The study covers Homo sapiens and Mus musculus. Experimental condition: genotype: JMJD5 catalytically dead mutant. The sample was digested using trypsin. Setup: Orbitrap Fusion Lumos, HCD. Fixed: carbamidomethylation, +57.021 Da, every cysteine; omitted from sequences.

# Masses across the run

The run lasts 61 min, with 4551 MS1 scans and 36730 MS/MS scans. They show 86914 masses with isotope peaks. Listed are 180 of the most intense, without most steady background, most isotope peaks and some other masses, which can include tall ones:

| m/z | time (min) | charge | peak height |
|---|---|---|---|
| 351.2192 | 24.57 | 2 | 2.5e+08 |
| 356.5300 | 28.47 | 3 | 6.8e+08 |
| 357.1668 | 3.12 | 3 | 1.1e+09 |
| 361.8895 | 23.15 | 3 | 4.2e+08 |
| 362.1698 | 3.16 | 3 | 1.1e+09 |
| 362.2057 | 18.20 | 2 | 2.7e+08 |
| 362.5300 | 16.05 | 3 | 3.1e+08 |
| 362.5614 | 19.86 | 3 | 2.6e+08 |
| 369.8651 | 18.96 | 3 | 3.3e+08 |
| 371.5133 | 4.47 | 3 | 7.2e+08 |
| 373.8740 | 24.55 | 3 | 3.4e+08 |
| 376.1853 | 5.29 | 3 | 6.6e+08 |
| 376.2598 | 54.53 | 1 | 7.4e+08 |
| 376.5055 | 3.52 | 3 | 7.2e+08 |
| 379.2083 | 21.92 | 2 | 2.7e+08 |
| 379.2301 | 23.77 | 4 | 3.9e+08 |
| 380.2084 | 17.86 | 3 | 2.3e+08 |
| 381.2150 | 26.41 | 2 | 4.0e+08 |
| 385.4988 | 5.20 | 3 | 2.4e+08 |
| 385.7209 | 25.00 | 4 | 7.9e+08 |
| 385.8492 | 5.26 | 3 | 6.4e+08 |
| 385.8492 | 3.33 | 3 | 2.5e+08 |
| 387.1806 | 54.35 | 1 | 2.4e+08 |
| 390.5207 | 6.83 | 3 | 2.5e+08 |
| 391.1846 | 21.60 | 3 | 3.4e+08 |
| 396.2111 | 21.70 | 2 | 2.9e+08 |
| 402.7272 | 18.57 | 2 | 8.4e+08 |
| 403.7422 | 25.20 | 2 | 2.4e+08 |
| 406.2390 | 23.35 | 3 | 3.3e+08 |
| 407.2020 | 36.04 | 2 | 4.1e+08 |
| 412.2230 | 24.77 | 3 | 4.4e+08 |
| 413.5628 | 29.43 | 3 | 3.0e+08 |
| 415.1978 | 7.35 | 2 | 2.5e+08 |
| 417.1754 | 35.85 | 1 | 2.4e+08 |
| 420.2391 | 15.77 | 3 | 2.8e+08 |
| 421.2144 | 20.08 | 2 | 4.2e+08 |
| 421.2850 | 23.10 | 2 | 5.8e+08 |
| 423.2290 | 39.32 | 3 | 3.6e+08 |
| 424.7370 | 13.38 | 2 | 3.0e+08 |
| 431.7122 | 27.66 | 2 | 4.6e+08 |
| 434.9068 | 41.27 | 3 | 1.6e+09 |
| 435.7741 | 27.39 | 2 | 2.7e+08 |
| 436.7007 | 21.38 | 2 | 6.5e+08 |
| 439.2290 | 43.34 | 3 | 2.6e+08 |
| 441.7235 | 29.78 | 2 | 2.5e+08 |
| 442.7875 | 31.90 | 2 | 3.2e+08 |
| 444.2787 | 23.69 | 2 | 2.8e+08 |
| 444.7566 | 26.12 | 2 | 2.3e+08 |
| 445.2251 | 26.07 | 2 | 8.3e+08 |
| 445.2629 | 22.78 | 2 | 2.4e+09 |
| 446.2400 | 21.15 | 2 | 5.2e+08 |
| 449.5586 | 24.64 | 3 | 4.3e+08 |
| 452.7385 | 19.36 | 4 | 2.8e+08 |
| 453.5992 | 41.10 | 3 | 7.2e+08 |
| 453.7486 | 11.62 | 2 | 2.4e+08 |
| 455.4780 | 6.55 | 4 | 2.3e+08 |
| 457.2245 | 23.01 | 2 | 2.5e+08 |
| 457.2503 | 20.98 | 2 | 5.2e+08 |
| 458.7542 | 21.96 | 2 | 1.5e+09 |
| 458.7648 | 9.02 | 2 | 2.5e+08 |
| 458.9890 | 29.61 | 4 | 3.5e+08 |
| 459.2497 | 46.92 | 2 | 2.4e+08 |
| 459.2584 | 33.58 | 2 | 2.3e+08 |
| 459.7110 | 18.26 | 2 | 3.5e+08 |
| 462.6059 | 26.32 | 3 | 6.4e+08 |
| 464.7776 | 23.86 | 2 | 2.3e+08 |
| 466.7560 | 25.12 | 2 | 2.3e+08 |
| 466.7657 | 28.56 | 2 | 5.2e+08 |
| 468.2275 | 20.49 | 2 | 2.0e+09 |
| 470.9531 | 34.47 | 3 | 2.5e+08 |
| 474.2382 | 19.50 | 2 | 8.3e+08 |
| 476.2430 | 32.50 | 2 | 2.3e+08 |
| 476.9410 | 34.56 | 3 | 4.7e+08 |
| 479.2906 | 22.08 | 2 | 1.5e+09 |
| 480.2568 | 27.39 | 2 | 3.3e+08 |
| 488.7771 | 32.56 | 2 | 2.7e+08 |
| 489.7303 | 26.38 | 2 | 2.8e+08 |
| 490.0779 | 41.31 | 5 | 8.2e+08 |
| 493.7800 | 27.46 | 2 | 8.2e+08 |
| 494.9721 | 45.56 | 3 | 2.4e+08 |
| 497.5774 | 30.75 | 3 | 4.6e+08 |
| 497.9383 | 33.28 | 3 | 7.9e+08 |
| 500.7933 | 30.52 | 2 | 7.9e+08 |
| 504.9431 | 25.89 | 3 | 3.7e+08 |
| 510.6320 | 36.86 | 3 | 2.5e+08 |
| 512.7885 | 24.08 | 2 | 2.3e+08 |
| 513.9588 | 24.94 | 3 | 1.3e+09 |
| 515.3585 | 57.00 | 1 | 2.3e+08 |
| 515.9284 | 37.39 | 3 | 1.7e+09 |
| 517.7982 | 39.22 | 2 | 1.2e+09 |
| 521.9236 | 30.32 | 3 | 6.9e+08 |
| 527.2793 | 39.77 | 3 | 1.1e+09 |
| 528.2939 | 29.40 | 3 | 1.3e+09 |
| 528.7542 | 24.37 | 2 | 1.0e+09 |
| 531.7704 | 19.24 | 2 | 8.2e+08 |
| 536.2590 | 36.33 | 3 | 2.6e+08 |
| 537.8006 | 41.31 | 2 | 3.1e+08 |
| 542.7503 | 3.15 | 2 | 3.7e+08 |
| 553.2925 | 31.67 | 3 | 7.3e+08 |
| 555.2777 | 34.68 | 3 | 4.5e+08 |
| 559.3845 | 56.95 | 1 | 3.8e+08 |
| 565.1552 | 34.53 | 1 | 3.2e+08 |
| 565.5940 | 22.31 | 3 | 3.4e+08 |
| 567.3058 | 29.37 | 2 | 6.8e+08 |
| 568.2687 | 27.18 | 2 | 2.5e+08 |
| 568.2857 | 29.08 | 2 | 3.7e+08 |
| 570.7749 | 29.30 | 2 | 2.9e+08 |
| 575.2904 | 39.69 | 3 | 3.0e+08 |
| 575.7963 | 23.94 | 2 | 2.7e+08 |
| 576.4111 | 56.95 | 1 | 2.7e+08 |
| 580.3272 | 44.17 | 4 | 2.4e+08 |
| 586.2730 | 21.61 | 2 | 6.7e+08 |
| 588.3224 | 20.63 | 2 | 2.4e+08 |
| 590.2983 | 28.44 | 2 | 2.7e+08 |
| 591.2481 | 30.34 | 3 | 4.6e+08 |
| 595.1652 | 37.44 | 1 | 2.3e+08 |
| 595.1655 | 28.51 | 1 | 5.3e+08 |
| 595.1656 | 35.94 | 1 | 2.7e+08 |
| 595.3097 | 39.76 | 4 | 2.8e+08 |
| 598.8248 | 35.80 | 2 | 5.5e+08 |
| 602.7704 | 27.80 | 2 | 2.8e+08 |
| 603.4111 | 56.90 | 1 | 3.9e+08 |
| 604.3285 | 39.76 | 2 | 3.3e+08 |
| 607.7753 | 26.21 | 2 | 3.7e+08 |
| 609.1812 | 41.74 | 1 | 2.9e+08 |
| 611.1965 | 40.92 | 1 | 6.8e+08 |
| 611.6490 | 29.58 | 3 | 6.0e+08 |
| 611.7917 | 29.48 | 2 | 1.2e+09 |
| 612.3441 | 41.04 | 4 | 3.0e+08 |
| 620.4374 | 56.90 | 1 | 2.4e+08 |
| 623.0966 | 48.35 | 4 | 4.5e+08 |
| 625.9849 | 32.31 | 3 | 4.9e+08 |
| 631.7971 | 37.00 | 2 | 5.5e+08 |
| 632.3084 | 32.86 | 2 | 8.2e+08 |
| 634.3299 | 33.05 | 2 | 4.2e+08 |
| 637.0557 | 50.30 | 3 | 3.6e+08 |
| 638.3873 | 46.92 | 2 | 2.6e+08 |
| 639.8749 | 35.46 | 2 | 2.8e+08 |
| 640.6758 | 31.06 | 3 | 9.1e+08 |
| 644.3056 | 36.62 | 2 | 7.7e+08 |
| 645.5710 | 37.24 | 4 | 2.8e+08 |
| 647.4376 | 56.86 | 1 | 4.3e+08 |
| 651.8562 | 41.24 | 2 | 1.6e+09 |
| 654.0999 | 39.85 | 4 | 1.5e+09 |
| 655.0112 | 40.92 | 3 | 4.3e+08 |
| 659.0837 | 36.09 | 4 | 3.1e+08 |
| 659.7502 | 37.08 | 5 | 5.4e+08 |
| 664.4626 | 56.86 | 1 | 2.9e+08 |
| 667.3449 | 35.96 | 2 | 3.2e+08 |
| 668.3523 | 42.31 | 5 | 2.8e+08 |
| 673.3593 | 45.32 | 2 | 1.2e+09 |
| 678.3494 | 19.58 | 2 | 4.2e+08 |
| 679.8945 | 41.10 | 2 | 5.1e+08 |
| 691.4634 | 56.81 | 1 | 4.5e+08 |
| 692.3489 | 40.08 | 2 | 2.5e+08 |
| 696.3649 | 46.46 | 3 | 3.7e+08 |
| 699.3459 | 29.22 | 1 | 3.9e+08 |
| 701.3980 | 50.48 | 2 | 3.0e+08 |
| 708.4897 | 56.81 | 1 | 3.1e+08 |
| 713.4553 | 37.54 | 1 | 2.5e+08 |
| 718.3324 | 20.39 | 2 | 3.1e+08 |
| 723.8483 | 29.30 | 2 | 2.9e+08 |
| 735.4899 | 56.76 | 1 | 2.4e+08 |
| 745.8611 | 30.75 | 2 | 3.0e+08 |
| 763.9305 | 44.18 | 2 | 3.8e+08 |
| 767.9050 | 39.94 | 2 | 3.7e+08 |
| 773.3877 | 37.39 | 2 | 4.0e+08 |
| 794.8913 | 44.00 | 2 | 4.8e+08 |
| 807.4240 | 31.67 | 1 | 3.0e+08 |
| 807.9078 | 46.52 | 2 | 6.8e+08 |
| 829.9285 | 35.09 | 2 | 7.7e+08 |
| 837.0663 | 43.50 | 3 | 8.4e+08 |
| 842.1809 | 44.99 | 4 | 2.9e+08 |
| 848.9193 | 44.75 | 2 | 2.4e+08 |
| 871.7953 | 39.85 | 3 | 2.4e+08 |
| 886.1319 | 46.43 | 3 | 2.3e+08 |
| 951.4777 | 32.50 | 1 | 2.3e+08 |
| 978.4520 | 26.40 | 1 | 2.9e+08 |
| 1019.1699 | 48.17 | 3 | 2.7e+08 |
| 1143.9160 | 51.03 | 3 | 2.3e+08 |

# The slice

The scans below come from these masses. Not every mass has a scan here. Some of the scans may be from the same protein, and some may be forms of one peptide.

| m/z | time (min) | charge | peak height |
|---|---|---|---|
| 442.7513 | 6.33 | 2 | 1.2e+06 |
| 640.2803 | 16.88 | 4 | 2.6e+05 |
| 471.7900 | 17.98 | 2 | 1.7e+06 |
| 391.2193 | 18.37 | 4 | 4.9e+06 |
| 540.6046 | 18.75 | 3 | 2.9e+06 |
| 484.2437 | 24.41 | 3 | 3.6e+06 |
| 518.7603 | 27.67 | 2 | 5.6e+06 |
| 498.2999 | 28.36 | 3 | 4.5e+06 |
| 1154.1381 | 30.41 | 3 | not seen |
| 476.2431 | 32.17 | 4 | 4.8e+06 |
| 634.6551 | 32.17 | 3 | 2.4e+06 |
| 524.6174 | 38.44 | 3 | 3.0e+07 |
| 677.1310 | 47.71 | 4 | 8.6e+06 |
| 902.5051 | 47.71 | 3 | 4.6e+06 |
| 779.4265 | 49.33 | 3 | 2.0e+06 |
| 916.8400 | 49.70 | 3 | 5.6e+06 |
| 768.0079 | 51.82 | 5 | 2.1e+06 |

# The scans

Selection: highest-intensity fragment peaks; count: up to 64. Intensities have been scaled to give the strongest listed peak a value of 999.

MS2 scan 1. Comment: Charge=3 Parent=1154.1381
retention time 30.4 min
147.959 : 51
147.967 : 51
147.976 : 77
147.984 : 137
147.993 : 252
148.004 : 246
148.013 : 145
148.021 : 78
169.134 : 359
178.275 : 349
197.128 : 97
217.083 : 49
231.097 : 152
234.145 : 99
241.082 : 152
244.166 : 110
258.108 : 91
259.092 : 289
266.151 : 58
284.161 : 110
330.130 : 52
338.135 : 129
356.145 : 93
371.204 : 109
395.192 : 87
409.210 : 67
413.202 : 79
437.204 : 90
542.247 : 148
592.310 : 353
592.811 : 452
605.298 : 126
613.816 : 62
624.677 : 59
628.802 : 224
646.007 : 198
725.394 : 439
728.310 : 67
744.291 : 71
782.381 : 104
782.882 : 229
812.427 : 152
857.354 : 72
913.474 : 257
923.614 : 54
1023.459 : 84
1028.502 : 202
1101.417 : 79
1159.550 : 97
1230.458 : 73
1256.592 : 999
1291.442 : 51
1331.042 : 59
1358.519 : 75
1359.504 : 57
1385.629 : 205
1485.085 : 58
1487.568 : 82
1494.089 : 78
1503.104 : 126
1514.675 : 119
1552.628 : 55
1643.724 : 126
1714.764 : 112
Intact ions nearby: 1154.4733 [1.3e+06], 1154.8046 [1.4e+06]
Peak assignments: PV-CO internal (169.13), PV internal (197.13), SE internal (217.08), a2 (231.10), y2 (234.15), b2-H2O (241.08), EQ internal (258.11), b2 (259.09), PVS-H2O internal (266.15), PVS internal (284.16), EAE internal (330.13), b3-H2O (338.14), b3 (356.15), y3 (371.20), EPVS internal (413.20), b4-H2O (437.20), b5 (542.25), y12 2+ (628.80), y7 (725.39), y8 (812.43), b8 (857.35), y9 (913.47), y10 (1028.50), y11 (1159.55), b11 (1230.46), y12 (1256.59), b12 (1359.50), y13 (1385.63), y27-H2O 2+ (1494.09), y27 2+ (1503.10), y14 (1514.68), y28 2+ (1552.63), y15 (1643.72), y16 (1714.76)
Peptide: EEPVSEEGEEDEEQEAEEEPMDTSPSGLHSK at M+1
Match confidence: 0.98

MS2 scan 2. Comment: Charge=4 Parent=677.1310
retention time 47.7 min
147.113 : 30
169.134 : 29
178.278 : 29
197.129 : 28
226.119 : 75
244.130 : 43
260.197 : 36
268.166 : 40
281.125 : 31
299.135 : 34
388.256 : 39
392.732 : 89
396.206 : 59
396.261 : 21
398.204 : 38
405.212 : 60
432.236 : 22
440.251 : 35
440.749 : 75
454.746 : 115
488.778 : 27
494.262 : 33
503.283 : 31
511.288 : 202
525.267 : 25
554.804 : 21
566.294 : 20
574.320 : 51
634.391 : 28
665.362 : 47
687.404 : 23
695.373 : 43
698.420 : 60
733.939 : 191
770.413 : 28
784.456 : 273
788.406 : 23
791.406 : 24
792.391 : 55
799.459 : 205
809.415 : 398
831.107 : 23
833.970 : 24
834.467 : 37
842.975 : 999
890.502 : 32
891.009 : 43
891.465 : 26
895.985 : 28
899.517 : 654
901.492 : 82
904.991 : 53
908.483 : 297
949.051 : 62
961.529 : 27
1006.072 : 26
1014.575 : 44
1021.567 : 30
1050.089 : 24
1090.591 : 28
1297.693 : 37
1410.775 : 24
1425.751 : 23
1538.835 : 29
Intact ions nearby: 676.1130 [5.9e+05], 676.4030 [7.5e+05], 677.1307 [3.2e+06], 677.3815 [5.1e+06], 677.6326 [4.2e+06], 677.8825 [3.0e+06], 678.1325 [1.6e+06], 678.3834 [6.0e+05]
Peak assignments: y1 (147.11), PV-CO internal (169.13), PV internal (197.13), b2-H2O (226.12), b2 (244.13), y2 (260.20), PVA internal (268.17), PSN-H2O internal (281.13), PSN internal (299.14), y3 (388.26), y7 2+ (392.73), b8-H2O 2+ (396.21), KPVA internal (396.26), PSNV internal (398.20), b8 2+ (405.21), b4 (440.25), b9 2+ (454.75), b5-NH3 (494.26), y4 (503.28), b5 (511.29), PLADQ internal (525.27), b11 2+ (554.80), PVAPSN internal (566.29), y5 (574.32), y11 2+ (634.39), y6 (687.40), b7 (695.37), y12 2+ (698.42), y13 2+ (733.94), y7 (784.46), b8-H2O (791.41), b8-NH3 (792.39), y14 2+ (799.46), b8 (809.42), y15-H2O 2+ (833.97), y15-NH3 2+ (834.47), y15 2+ (842.98), y16-NH3 2+ (891.01), b9-NH3 (891.47), b17-H2O 2+ (895.99), y16 2+ (899.52), b17 2+ (904.99), b9 (908.48), y17 2+ (949.05), b18 2+ (961.53), y18 2+ (1006.07), b10 (1021.57), b11-H2O (1090.59)
Peptide: DKPVAPSNVLSMAQLRTLPLADQIK
Match confidence: 0.99

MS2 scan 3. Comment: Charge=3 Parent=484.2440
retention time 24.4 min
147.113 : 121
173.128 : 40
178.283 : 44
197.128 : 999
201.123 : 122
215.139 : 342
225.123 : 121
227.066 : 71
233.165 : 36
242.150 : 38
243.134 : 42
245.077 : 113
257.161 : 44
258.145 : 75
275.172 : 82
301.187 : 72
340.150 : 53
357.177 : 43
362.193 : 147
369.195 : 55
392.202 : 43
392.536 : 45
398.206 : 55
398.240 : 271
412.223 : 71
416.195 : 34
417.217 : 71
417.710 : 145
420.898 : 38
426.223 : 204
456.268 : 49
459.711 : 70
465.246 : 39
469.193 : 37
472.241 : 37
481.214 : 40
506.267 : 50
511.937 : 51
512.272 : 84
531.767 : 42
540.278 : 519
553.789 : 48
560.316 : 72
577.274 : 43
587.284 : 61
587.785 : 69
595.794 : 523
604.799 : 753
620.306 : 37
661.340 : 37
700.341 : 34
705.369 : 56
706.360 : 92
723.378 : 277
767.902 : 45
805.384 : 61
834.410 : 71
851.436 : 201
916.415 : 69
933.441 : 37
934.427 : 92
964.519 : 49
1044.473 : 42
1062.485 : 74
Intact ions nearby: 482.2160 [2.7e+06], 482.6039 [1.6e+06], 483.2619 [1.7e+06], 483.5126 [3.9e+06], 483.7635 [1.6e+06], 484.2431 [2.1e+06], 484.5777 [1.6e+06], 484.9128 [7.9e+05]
Peak assignments: y1 (147.11), a2 (215.14), b2-H2O (225.12), ED-H2O internal (227.07), LQ internal (242.15), b2 (243.13), ED internal (245.08), y2-H2O (257.16), y2-NH3 (258.15), y2 (275.17), DLQ internal (357.18), y5 2+ (362.19), y6-H2O 2+ (417.22), y6-NH3 2+ (417.71), y6 2+ (426.22), b4-H2O (469.19), y8-NH3 2+ (531.77), y8 2+ (540.28), y4 (560.32), QYRE internal (577.27), y9-H2O 2+ (595.79), y9 2+ (604.80), y10 2+ (661.34), y5-H2O (705.37), y5 (723.38), y6-NH3 (834.41), y6 (851.44), y7 (964.52)
Peptide: EIEDLQYREQK
Match confidence: 0.99

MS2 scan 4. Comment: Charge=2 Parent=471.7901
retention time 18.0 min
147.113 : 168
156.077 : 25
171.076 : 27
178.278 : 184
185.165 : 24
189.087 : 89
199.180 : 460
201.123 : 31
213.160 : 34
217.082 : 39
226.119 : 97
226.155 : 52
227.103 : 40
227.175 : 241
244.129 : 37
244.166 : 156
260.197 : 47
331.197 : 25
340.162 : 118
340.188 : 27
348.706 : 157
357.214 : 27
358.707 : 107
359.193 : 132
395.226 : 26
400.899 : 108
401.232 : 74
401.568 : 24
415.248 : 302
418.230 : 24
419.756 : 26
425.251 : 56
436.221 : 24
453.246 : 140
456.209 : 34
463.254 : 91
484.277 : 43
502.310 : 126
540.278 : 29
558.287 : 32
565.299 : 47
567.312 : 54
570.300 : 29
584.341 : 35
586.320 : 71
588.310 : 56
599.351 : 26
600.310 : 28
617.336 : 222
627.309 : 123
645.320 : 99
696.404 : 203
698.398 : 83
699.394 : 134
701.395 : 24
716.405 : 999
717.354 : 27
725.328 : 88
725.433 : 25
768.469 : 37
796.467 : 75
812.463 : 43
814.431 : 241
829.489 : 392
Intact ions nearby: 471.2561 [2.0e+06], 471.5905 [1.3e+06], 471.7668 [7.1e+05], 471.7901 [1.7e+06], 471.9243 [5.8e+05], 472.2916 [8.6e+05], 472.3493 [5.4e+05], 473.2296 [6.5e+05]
Peak assignments: y1 (147.11), LV-CO internal (185.17), a2 (199.18), y2-NH3 (201.12), LV internal (213.16), b2 (227.18), y6 2+ (358.71), y7 2+ (415.25), y4 (502.31), y5-NH3 (600.31), y5 (617.34), y6-H2O (698.40), y6 (716.41), b6 (725.43), a7 (768.47), b7 (796.47), y7-NH3 (812.46), y7 (829.49)
Peptide: ILVDRQAK
Match confidence: 0.99
Another precursor seems to contribute: KPASSSSAPQNIPK (3+, m/z 471.26): b2 (226.16), y2 (244.17), b6 (558.29), y5 (599.35), b7 (645.32), y6 (696.40)

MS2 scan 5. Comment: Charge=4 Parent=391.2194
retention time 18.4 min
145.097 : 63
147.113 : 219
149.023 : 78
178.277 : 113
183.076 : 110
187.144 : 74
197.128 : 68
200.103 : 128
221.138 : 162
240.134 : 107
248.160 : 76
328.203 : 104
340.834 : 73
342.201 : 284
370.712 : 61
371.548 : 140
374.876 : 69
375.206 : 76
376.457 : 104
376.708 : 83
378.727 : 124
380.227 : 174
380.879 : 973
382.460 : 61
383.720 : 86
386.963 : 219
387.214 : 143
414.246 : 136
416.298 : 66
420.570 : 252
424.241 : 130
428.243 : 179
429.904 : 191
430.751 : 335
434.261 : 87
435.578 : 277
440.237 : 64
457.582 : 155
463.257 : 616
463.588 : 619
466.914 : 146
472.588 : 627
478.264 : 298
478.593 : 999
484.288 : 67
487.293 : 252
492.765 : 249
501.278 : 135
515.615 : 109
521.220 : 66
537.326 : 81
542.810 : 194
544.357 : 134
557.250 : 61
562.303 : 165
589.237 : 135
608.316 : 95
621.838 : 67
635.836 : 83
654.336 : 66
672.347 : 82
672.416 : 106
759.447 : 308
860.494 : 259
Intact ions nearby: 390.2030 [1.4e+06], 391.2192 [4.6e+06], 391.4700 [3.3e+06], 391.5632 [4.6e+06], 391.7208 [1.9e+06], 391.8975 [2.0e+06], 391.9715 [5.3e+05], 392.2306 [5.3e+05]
Peak assignments: y1 (147.11), b3 2+ (221.14), b5 2+ (342.20), b9 3+ (380.88), b6-H2O 2+ (383.72), p-NH3 4+ (386.96), p-NH3 4+ 13C (387.21), b3-NH3 (424.24), b7 2+ (428.24), b10 3+ (429.90), y7 2+ (440.24), b11 3+ (472.59), b8 2+ (492.77), b4-NH3 (537.33), b9-NH3 2+ (562.30), b10-NH3 2+ (635.84)
Peptide: RQRLETAERFQK
Match confidence: 0.99
Another precursor seems to contribute: AQITSQQLRK (3+, m/z 391.56): b2 (200.10), y3 (416.30), y4 (544.36), y5 (672.42), y6 (759.45), y7 (860.49)

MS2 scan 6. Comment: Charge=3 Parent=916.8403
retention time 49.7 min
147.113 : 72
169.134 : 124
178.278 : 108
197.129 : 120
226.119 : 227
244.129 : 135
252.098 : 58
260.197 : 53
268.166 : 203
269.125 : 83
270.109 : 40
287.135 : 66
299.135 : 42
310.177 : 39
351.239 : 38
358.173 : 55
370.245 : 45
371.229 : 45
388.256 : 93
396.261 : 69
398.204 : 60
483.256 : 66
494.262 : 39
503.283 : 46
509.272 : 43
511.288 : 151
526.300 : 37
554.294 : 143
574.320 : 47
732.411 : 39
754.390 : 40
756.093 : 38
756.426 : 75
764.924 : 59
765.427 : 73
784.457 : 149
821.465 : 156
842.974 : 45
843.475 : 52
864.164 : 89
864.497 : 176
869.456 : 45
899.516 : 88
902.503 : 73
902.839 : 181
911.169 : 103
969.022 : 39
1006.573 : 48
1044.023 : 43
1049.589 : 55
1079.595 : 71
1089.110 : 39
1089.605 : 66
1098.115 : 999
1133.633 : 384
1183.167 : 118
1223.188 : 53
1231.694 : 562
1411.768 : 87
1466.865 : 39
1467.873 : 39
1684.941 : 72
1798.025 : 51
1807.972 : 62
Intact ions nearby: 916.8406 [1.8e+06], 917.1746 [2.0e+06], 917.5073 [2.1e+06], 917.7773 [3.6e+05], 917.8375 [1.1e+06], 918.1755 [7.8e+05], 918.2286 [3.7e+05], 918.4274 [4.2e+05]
Compared with scan 2, the neutral mass is about 43.00 Da heavier. The peaks in common include scan 2's y1, y2, y3, y4, y5, y7, y15 2+ and y16 2+. Moved by the same mass: scan 2's b2 to 287.14, b4 to 483.26, b5 to 554.29.
Peak assignments: y1 (147.11), PV-CO internal (169.13), PV internal (197.13), y2 (260.20), PVA internal (268.17), b2-H2O (269.13), b2-NH3 (270.11), b2 (287.14), PSN internal (299.14), y3-H2O (370.25), y3-NH3 (371.23), y3 (388.26), KPVA internal (396.26), PSNV internal (398.20), b4 (483.26), y4 (503.28), PSNVL internal (511.29), a5 (526.30), b5 (554.29), y5 (574.32), y7 (784.46), y23 3+ (821.47), y15 2+ (842.97), y15 2+ 13C (843.48), y24 3+ (864.16), y24 3+ 13C (864.50), y16 2+ (899.52), p-NH3 3+ (911.17), y19 2+ (1049.59), b20-NH3 2+ (1079.60), y20-H2O 2+ (1089.11), y20-NH3 2+ (1089.61), y20 2+ (1098.12), y21 2+ (1133.63), y22 2+ (1183.17), y23-NH3 2+ (1223.19), y23 2+ (1231.69), y13 (1466.87), y13 13C (1467.87), y15 (1684.94), y16 (1798.03)
Peptide: [Carbamyl]-DKPVAPSNVLSMAQLRTLPLADQIK
Match confidence: 0.85

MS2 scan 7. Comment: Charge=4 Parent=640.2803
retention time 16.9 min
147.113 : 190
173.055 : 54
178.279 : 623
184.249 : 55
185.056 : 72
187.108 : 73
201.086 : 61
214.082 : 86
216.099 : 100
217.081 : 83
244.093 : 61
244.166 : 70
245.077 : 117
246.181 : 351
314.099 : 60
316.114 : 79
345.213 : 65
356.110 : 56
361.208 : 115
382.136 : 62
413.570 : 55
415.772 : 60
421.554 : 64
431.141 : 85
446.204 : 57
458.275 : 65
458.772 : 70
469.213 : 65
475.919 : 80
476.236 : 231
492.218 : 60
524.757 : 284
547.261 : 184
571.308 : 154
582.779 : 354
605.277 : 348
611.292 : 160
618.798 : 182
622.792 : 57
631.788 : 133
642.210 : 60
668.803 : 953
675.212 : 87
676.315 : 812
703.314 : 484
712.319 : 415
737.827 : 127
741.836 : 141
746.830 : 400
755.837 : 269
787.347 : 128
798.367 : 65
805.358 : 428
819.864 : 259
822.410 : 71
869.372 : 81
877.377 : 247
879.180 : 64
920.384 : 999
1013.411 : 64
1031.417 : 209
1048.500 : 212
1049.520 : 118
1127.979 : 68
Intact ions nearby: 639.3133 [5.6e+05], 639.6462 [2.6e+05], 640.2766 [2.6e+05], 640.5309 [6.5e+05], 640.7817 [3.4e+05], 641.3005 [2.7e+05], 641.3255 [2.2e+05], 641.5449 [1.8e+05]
Peak assignments: y1 (147.11), GD internal (173.06), EA internal (201.09), SQ internal (216.10), DE-CO internal (217.08), NE internal (244.09), DE internal (245.08), y2 (246.18), DEA internal (316.11), y3 (361.21), AEDD internal (431.14), b12 3+ (446.20), y4 (476.24), b9 2+ (547.26), b10 2+ (582.78), y5 (605.28), b11 2+ (611.29), b12 2+ (668.80), y6 (676.32), b13-H2O 2+ (703.31), b13 2+ (712.32), b14-H2O 2+ (746.83), b14 2+ (755.84), y7-H2O (787.35), y7 (805.36), b15 2+ (819.86), b16 2+ (877.38), y8 (920.38), y9-NH3 (1031.42)
Peptide: HREREAANEAGDSSQDEAEDDVK
Match confidence: 0.99

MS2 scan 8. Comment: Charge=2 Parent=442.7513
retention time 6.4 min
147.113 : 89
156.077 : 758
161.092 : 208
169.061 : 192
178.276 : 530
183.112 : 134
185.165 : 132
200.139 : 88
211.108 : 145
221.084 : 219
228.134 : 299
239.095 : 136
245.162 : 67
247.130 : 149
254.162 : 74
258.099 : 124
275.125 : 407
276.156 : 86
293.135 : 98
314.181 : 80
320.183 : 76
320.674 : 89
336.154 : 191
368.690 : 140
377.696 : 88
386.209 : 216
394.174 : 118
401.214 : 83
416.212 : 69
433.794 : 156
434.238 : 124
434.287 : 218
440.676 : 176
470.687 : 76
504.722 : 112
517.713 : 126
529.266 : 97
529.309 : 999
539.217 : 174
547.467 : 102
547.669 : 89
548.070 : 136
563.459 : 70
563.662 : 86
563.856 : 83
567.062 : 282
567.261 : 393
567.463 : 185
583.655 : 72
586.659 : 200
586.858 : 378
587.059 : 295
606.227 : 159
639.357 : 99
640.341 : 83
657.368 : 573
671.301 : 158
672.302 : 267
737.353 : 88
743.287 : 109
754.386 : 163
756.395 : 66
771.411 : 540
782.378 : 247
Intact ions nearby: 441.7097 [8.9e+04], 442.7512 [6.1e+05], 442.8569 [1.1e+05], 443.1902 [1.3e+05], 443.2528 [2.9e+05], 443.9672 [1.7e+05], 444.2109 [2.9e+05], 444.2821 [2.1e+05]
Peak assignments: y1 (147.11), a2 (200.14), b2-NH3 (211.11), b2 (228.13), y2 (276.16), y5-H2O 2+ (320.18), y5-NH3 2+ (320.67), y6-NH3 2+ (377.70), y6 2+ (386.21), p-NH3 2+ (434.24), y4 (529.31), y5-H2O (639.36), y5-NH3 (640.34), y5 (657.37), y6-NH3 (754.39), y6 (771.41)
Peptide: LNQPREK
Match confidence: 0.99

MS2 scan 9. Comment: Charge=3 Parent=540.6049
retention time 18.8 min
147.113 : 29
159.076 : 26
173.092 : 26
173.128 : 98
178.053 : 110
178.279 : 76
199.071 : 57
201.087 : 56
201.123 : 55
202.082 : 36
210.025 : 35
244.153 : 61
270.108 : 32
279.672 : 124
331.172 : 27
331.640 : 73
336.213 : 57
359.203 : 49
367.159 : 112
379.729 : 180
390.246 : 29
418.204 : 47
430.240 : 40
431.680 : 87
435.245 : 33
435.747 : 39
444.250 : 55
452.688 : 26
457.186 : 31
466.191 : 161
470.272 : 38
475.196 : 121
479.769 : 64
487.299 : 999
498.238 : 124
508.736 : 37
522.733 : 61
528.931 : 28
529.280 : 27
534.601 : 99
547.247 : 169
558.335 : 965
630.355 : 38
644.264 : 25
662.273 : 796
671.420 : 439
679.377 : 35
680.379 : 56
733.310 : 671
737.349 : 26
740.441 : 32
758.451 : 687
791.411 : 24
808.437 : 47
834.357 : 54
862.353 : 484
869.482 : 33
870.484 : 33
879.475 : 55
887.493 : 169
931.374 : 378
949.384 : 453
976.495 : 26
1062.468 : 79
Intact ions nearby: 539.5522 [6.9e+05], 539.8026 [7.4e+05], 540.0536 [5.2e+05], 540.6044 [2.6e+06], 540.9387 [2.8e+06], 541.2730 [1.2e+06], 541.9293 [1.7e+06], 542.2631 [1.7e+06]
Peak assignments: y1 (147.11), AE-CO internal (173.09), SL-CO internal (173.13), AE internal (201.09), SL internal (201.12), y4 2+ (244.15), y5 2+ (279.67), b3 (331.17), b6 2+ (331.64), y6 2+ (336.21), b7 2+ (367.16), y7 2+ (379.73), y3 (390.25), b4 (418.20), b8 2+ (431.68), y8-H2O 2+ (435.25), y8 2+ (444.25), b9-H2O 2+ (466.19), y4-NH3 (470.27), b9 2+ (475.20), y9 2+ (479.77), y4 (487.30), b10-H2O 2+ (522.73), p-H2O 3+ (534.60), b5 (547.25), y5 (558.34), b6-H2O (644.26), b6 (662.27), y6 (671.42), b7 (733.31), b14 2+ (737.35), y7-H2O (740.44), y7 (758.45), a8 (834.36), b8 (862.35), y8-H2O (869.48), y8-H2O 13C (870.48), y8 (887.49), b9-H2O (931.37), b9 (949.38), b10 (1062.47)
Peptide: RSSSEDAESLAPRSK
Match confidence: 0.99

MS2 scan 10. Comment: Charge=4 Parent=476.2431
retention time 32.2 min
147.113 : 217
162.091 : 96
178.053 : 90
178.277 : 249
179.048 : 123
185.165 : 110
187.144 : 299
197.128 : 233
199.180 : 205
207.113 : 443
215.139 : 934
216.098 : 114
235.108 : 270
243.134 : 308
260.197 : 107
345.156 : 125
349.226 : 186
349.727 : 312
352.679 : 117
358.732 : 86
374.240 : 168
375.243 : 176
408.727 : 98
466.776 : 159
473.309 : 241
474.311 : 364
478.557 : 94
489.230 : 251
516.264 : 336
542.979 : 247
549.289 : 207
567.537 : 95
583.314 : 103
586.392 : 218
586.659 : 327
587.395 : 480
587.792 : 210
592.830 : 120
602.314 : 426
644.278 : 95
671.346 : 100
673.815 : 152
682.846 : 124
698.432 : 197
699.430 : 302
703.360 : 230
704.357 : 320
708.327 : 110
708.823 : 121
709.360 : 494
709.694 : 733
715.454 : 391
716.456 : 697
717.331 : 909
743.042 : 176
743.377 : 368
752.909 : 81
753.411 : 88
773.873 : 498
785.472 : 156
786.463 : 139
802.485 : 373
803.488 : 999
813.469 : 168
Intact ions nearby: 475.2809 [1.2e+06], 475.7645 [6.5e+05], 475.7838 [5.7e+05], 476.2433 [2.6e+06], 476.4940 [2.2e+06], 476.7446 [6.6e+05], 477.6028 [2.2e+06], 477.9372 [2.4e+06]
Peak assignments: y1 (147.11), a2 (215.14), b2 (243.13), y11 3+ (478.56), y8 2+ (587.79), y10 2+ (673.82), y11-H2O 2+ (708.33), y11-NH3 2+ (708.82), y11 2+ (717.33), y12 2+ (773.87)
Peptide: LEILSGDHEQRYWQK
Match confidence: 0.90

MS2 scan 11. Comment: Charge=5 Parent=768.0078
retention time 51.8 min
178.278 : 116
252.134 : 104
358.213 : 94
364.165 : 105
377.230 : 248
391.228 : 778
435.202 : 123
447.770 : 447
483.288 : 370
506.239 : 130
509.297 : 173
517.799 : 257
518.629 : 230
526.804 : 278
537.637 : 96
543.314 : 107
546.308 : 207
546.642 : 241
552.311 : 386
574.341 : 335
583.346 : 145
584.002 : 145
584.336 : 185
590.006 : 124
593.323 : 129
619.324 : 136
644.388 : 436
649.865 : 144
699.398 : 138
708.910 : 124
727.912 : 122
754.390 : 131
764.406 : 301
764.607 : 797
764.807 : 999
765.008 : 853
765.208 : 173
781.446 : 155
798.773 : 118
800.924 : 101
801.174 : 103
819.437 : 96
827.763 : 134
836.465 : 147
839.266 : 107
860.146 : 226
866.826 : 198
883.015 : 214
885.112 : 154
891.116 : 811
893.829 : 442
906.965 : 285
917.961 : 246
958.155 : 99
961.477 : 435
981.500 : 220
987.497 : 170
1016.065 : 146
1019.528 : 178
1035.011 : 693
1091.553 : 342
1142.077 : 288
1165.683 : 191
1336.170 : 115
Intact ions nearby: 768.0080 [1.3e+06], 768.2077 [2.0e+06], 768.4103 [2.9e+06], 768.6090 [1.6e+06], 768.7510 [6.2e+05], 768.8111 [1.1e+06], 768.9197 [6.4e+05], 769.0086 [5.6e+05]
Peak assignments: PPG internal (252.13), y3 (364.17), b6 2+ (391.23), y4 (435.20), b7 2+ (447.77), b8 2+ (483.29), y5 (506.24), b9-H2O 2+ (517.80), b14 3+ (518.63), b9 2+ (526.80), b15 3+ (552.31), b10-H2O 2+ (574.34), b10 2+ (583.35), b16 3+ (590.01), y6 (619.32), b5 (644.39), b13 2+ (708.91), p-H2O 5+ (764.41), p-NH3 5+ (764.61), p-NH3 5+ 13C (764.81), p-NH3 5+ 13C2 (765.01), p-NH3 5+ 13C3 (765.21), b6 (781.45), y8 (819.44), y25 3+ (891.12), y17 2+ (917.96), y18 2+ (961.48), y28 3+ (981.50), y19 2+ (1035.01), y20 2+ (1091.55), y21 2+ (1142.08), b10 (1165.68), y25 2+ (1336.17)
Peptide: RLFNLHLASLPPGHTLFSGISDRMLQDTVLAAGCK
Match confidence: 0.99

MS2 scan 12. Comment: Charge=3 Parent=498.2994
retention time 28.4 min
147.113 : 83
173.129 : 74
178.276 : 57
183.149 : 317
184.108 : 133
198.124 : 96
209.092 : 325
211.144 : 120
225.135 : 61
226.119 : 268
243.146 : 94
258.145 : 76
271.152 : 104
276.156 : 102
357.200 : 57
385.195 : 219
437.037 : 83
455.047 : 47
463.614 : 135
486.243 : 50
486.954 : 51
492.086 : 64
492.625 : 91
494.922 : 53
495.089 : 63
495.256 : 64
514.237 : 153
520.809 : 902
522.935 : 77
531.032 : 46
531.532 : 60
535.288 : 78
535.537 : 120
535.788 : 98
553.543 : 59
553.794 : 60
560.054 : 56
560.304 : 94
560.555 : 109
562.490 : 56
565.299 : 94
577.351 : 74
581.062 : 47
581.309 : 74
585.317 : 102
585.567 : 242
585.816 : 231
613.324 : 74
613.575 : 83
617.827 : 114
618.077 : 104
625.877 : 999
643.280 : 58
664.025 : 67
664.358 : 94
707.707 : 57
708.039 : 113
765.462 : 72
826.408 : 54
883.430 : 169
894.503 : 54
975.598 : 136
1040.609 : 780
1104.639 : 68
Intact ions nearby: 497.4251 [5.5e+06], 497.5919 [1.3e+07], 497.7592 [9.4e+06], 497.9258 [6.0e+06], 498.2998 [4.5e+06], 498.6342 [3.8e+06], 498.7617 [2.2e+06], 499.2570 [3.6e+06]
Peak assignments: y1 (147.11), PI-CO internal (183.15), PI internal (211.14), b2-H2O (225.14), b2-NH3 (226.12), b2 (243.15), y2-H2O (258.15), y2 (276.16), p-NH3 3+ (492.63), y9 2+ (520.81), y10 2+ (577.35), y11 2+ (625.88), y9 (1040.61)
Peptide: NKPIPALRVVEEK
Match confidence: 0.90

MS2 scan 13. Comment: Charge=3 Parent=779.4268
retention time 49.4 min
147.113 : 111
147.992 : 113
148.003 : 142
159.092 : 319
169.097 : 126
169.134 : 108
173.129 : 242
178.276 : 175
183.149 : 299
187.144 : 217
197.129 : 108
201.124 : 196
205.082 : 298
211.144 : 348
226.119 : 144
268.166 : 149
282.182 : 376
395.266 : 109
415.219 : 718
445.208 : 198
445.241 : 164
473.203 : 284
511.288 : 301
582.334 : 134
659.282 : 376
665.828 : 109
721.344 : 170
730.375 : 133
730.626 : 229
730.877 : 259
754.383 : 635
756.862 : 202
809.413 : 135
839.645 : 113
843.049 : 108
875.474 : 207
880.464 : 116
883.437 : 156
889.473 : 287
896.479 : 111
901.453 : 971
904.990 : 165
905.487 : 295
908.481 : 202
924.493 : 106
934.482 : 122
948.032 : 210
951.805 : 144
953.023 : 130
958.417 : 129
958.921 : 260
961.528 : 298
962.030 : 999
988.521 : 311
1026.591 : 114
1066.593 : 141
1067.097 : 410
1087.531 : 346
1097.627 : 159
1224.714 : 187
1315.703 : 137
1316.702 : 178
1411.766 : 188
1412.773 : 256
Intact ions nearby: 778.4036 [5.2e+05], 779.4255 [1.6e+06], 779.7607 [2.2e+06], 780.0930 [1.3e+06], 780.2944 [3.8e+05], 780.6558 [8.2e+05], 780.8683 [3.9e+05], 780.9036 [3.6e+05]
Against scan 2, the neutral mass is about 369.24 Da lighter. Shared peaks include scan 2's b5, b8, b9, b17 2+ and b18 2+. Moved by the same mass: scan 2's y5 to 205.08 (y2 here), y7 to 415.22 (y4 here).
Peak assignments: y2 (205.08), b2-H2O (226.12), PVA internal (268.17), PLA internal (282.18), LPLA internal (395.27), y4 (415.22), b5 (511.29), b8 (809.41), b17-NH3 2+ (896.48), b17 2+ (904.99), b17 2+ 13C (905.49), b9 (908.48), b18-NH3 2+ (953.02), b18 2+ (961.53), y9 (1026.59), b20 2+ (1066.59), y10 (1097.63), y12 (1315.70), y12 13C (1316.70), y13-NH3 (1411.77), y13-NH3 13C (1412.77)
Peptide: DKPVAPSNVLSMAQLRTLPLAD
Match confidence: 0.90

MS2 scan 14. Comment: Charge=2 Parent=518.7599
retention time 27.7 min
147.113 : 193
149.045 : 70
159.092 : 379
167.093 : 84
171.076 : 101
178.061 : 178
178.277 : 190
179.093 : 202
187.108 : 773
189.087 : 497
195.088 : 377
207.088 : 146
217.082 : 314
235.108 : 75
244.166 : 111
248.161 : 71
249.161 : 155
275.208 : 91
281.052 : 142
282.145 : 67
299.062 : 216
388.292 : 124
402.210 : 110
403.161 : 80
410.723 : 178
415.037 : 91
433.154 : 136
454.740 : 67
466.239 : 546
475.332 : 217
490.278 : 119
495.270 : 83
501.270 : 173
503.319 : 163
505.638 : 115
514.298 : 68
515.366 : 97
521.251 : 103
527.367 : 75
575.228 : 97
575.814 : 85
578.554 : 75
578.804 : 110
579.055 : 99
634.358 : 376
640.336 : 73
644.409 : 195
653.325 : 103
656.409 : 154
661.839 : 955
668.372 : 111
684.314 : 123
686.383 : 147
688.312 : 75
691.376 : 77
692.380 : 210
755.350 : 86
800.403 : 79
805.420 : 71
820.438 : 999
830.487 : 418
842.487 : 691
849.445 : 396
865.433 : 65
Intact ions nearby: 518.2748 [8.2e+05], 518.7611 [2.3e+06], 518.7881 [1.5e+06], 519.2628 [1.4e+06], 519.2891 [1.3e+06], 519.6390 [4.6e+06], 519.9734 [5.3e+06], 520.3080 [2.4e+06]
Peak assignments: y1 (147.11), imm. W (159.09), a2 (189.09), b2 (217.08), y2 (275.21), y3 (388.29), y6-NH3 2+ (402.21), b3 (403.16), y6 2+ (410.72), WMD internal (433.15), y7-H2O 2+ (466.24), y4 (503.32), y5 (634.36), y6 (820.44)
Peptide: SEWMDLKK
Match confidence: 0.99

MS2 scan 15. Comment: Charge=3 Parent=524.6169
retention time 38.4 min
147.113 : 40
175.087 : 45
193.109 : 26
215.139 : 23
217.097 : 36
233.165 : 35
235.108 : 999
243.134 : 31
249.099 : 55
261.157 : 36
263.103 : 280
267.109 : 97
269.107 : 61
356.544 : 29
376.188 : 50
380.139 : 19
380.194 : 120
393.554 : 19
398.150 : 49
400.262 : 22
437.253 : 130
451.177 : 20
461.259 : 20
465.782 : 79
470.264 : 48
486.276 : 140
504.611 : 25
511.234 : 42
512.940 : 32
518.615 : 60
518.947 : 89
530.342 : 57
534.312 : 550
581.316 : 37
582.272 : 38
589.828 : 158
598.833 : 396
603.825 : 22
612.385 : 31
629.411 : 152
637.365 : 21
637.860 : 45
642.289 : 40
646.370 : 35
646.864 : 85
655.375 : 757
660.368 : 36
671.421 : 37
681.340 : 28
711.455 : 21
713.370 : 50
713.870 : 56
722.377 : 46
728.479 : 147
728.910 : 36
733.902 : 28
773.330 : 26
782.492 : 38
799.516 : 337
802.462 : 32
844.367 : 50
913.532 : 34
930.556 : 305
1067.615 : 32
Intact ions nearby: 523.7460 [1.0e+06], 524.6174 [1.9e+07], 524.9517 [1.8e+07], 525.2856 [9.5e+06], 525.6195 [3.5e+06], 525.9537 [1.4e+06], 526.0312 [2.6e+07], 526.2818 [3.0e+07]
Peak assignments: y1 (147.11), LE-CO internal (215.14), a2 (235.11), LE internal (243.13), EH-H2O internal (249.10), y2 (261.16), b2 (263.10), EH internal (267.11), HM internal (269.11), b3 (376.19), EHM-H2O internal (380.14), LEH internal (380.19), EHM internal (398.15), y7 2+ (400.26), y11 3+ (437.25), y8 2+ (465.78), y12 3+ (486.28), LEHM internal (511.23), p-H2O 3+ (518.62), p-NH3 3+ (518.95), y4 (530.34), y9 2+ (534.31), y10-H2O 2+ (589.83), y10 2+ (598.83), y5-NH3 (612.39), y5 (629.41), b5 (642.29), y11-H2O 2+ (646.37), y11-NH3 2+ (646.86), y11 2+ (655.38), y6-NH3 (711.46), b12 2+ (713.37), b12 2+ 13C (713.87), y6 (728.48), y12 2+ (728.91), b6 (773.33), y7-NH3 (782.49), y7 (799.52), b7 (844.37), y8-NH3 (913.53), y8 (930.56), y9 (1067.62)
Peptide: DFLEHMAVVRINK
Match confidence: 0.99

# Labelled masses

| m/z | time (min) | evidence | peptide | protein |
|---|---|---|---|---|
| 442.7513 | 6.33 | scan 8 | LNQPREK | LARP7 |
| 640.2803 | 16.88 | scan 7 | HREREAANEAGDSSQDEAEDDVK | POLR3E |
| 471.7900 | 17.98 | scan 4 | ILVDRQAK | LARP7 |
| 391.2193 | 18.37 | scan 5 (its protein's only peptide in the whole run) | RQRLETAERFQK | MED7 (rests on one peptide) |
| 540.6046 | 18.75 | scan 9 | RSSSEDAESLAPRSK | LARP7 |
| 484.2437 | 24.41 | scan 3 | EIEDLQYREQK | RADX |
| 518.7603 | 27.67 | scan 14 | SEWMDLKK | LARP7 |
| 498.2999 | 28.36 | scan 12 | NKPIPALRVVEEK | LARP7 |
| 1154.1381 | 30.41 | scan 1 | EEPVSEEGEEDEEQEAEEEPMDTSPSGLHSK at M+1 | POLR3E |
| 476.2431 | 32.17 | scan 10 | LEILSGDHEQRYWQK | LARP7 |
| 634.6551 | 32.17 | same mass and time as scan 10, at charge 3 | LEILSGDHEQRYWQK | LARP7 |
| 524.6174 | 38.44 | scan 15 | DFLEHMAVVRINK | POLR3E |
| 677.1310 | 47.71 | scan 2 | DKPVAPSNVLSMAQLRTLPLADQIK | POLR3E |
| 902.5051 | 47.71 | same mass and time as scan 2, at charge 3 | DKPVAPSNVLSMAQLRTLPLADQIK | POLR3E |
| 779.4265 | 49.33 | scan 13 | DKPVAPSNVLSMAQLRTLPLAD | POLR3E |
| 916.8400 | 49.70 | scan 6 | [Carbamyl]-DKPVAPSNVLSMAQLRTLPLADQIK | POLR3E |
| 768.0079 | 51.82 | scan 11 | RLFNLHLASLPPGHTLFSGISDRMLQDTVLAAGCK | POLR3E |

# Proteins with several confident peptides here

- Scans 1, 2, 6, 7, 11, 13 and 15: 6 peptides of DNA-directed RNA polymerase III subunit RPC5 (POLR3E, Q9NVU0). These scans cover residues 149-171, 259-283, 384-396, 499-529 and 583-617 of its 708 residues.
- Scans 4, 8, 9, 10, 12 and 14: 6 peptides of La-related protein 7 (LARP7, Q4G0J3). These scans cover residues 206-218, 297-311, 382-389 and 521-550 of its 582 residues.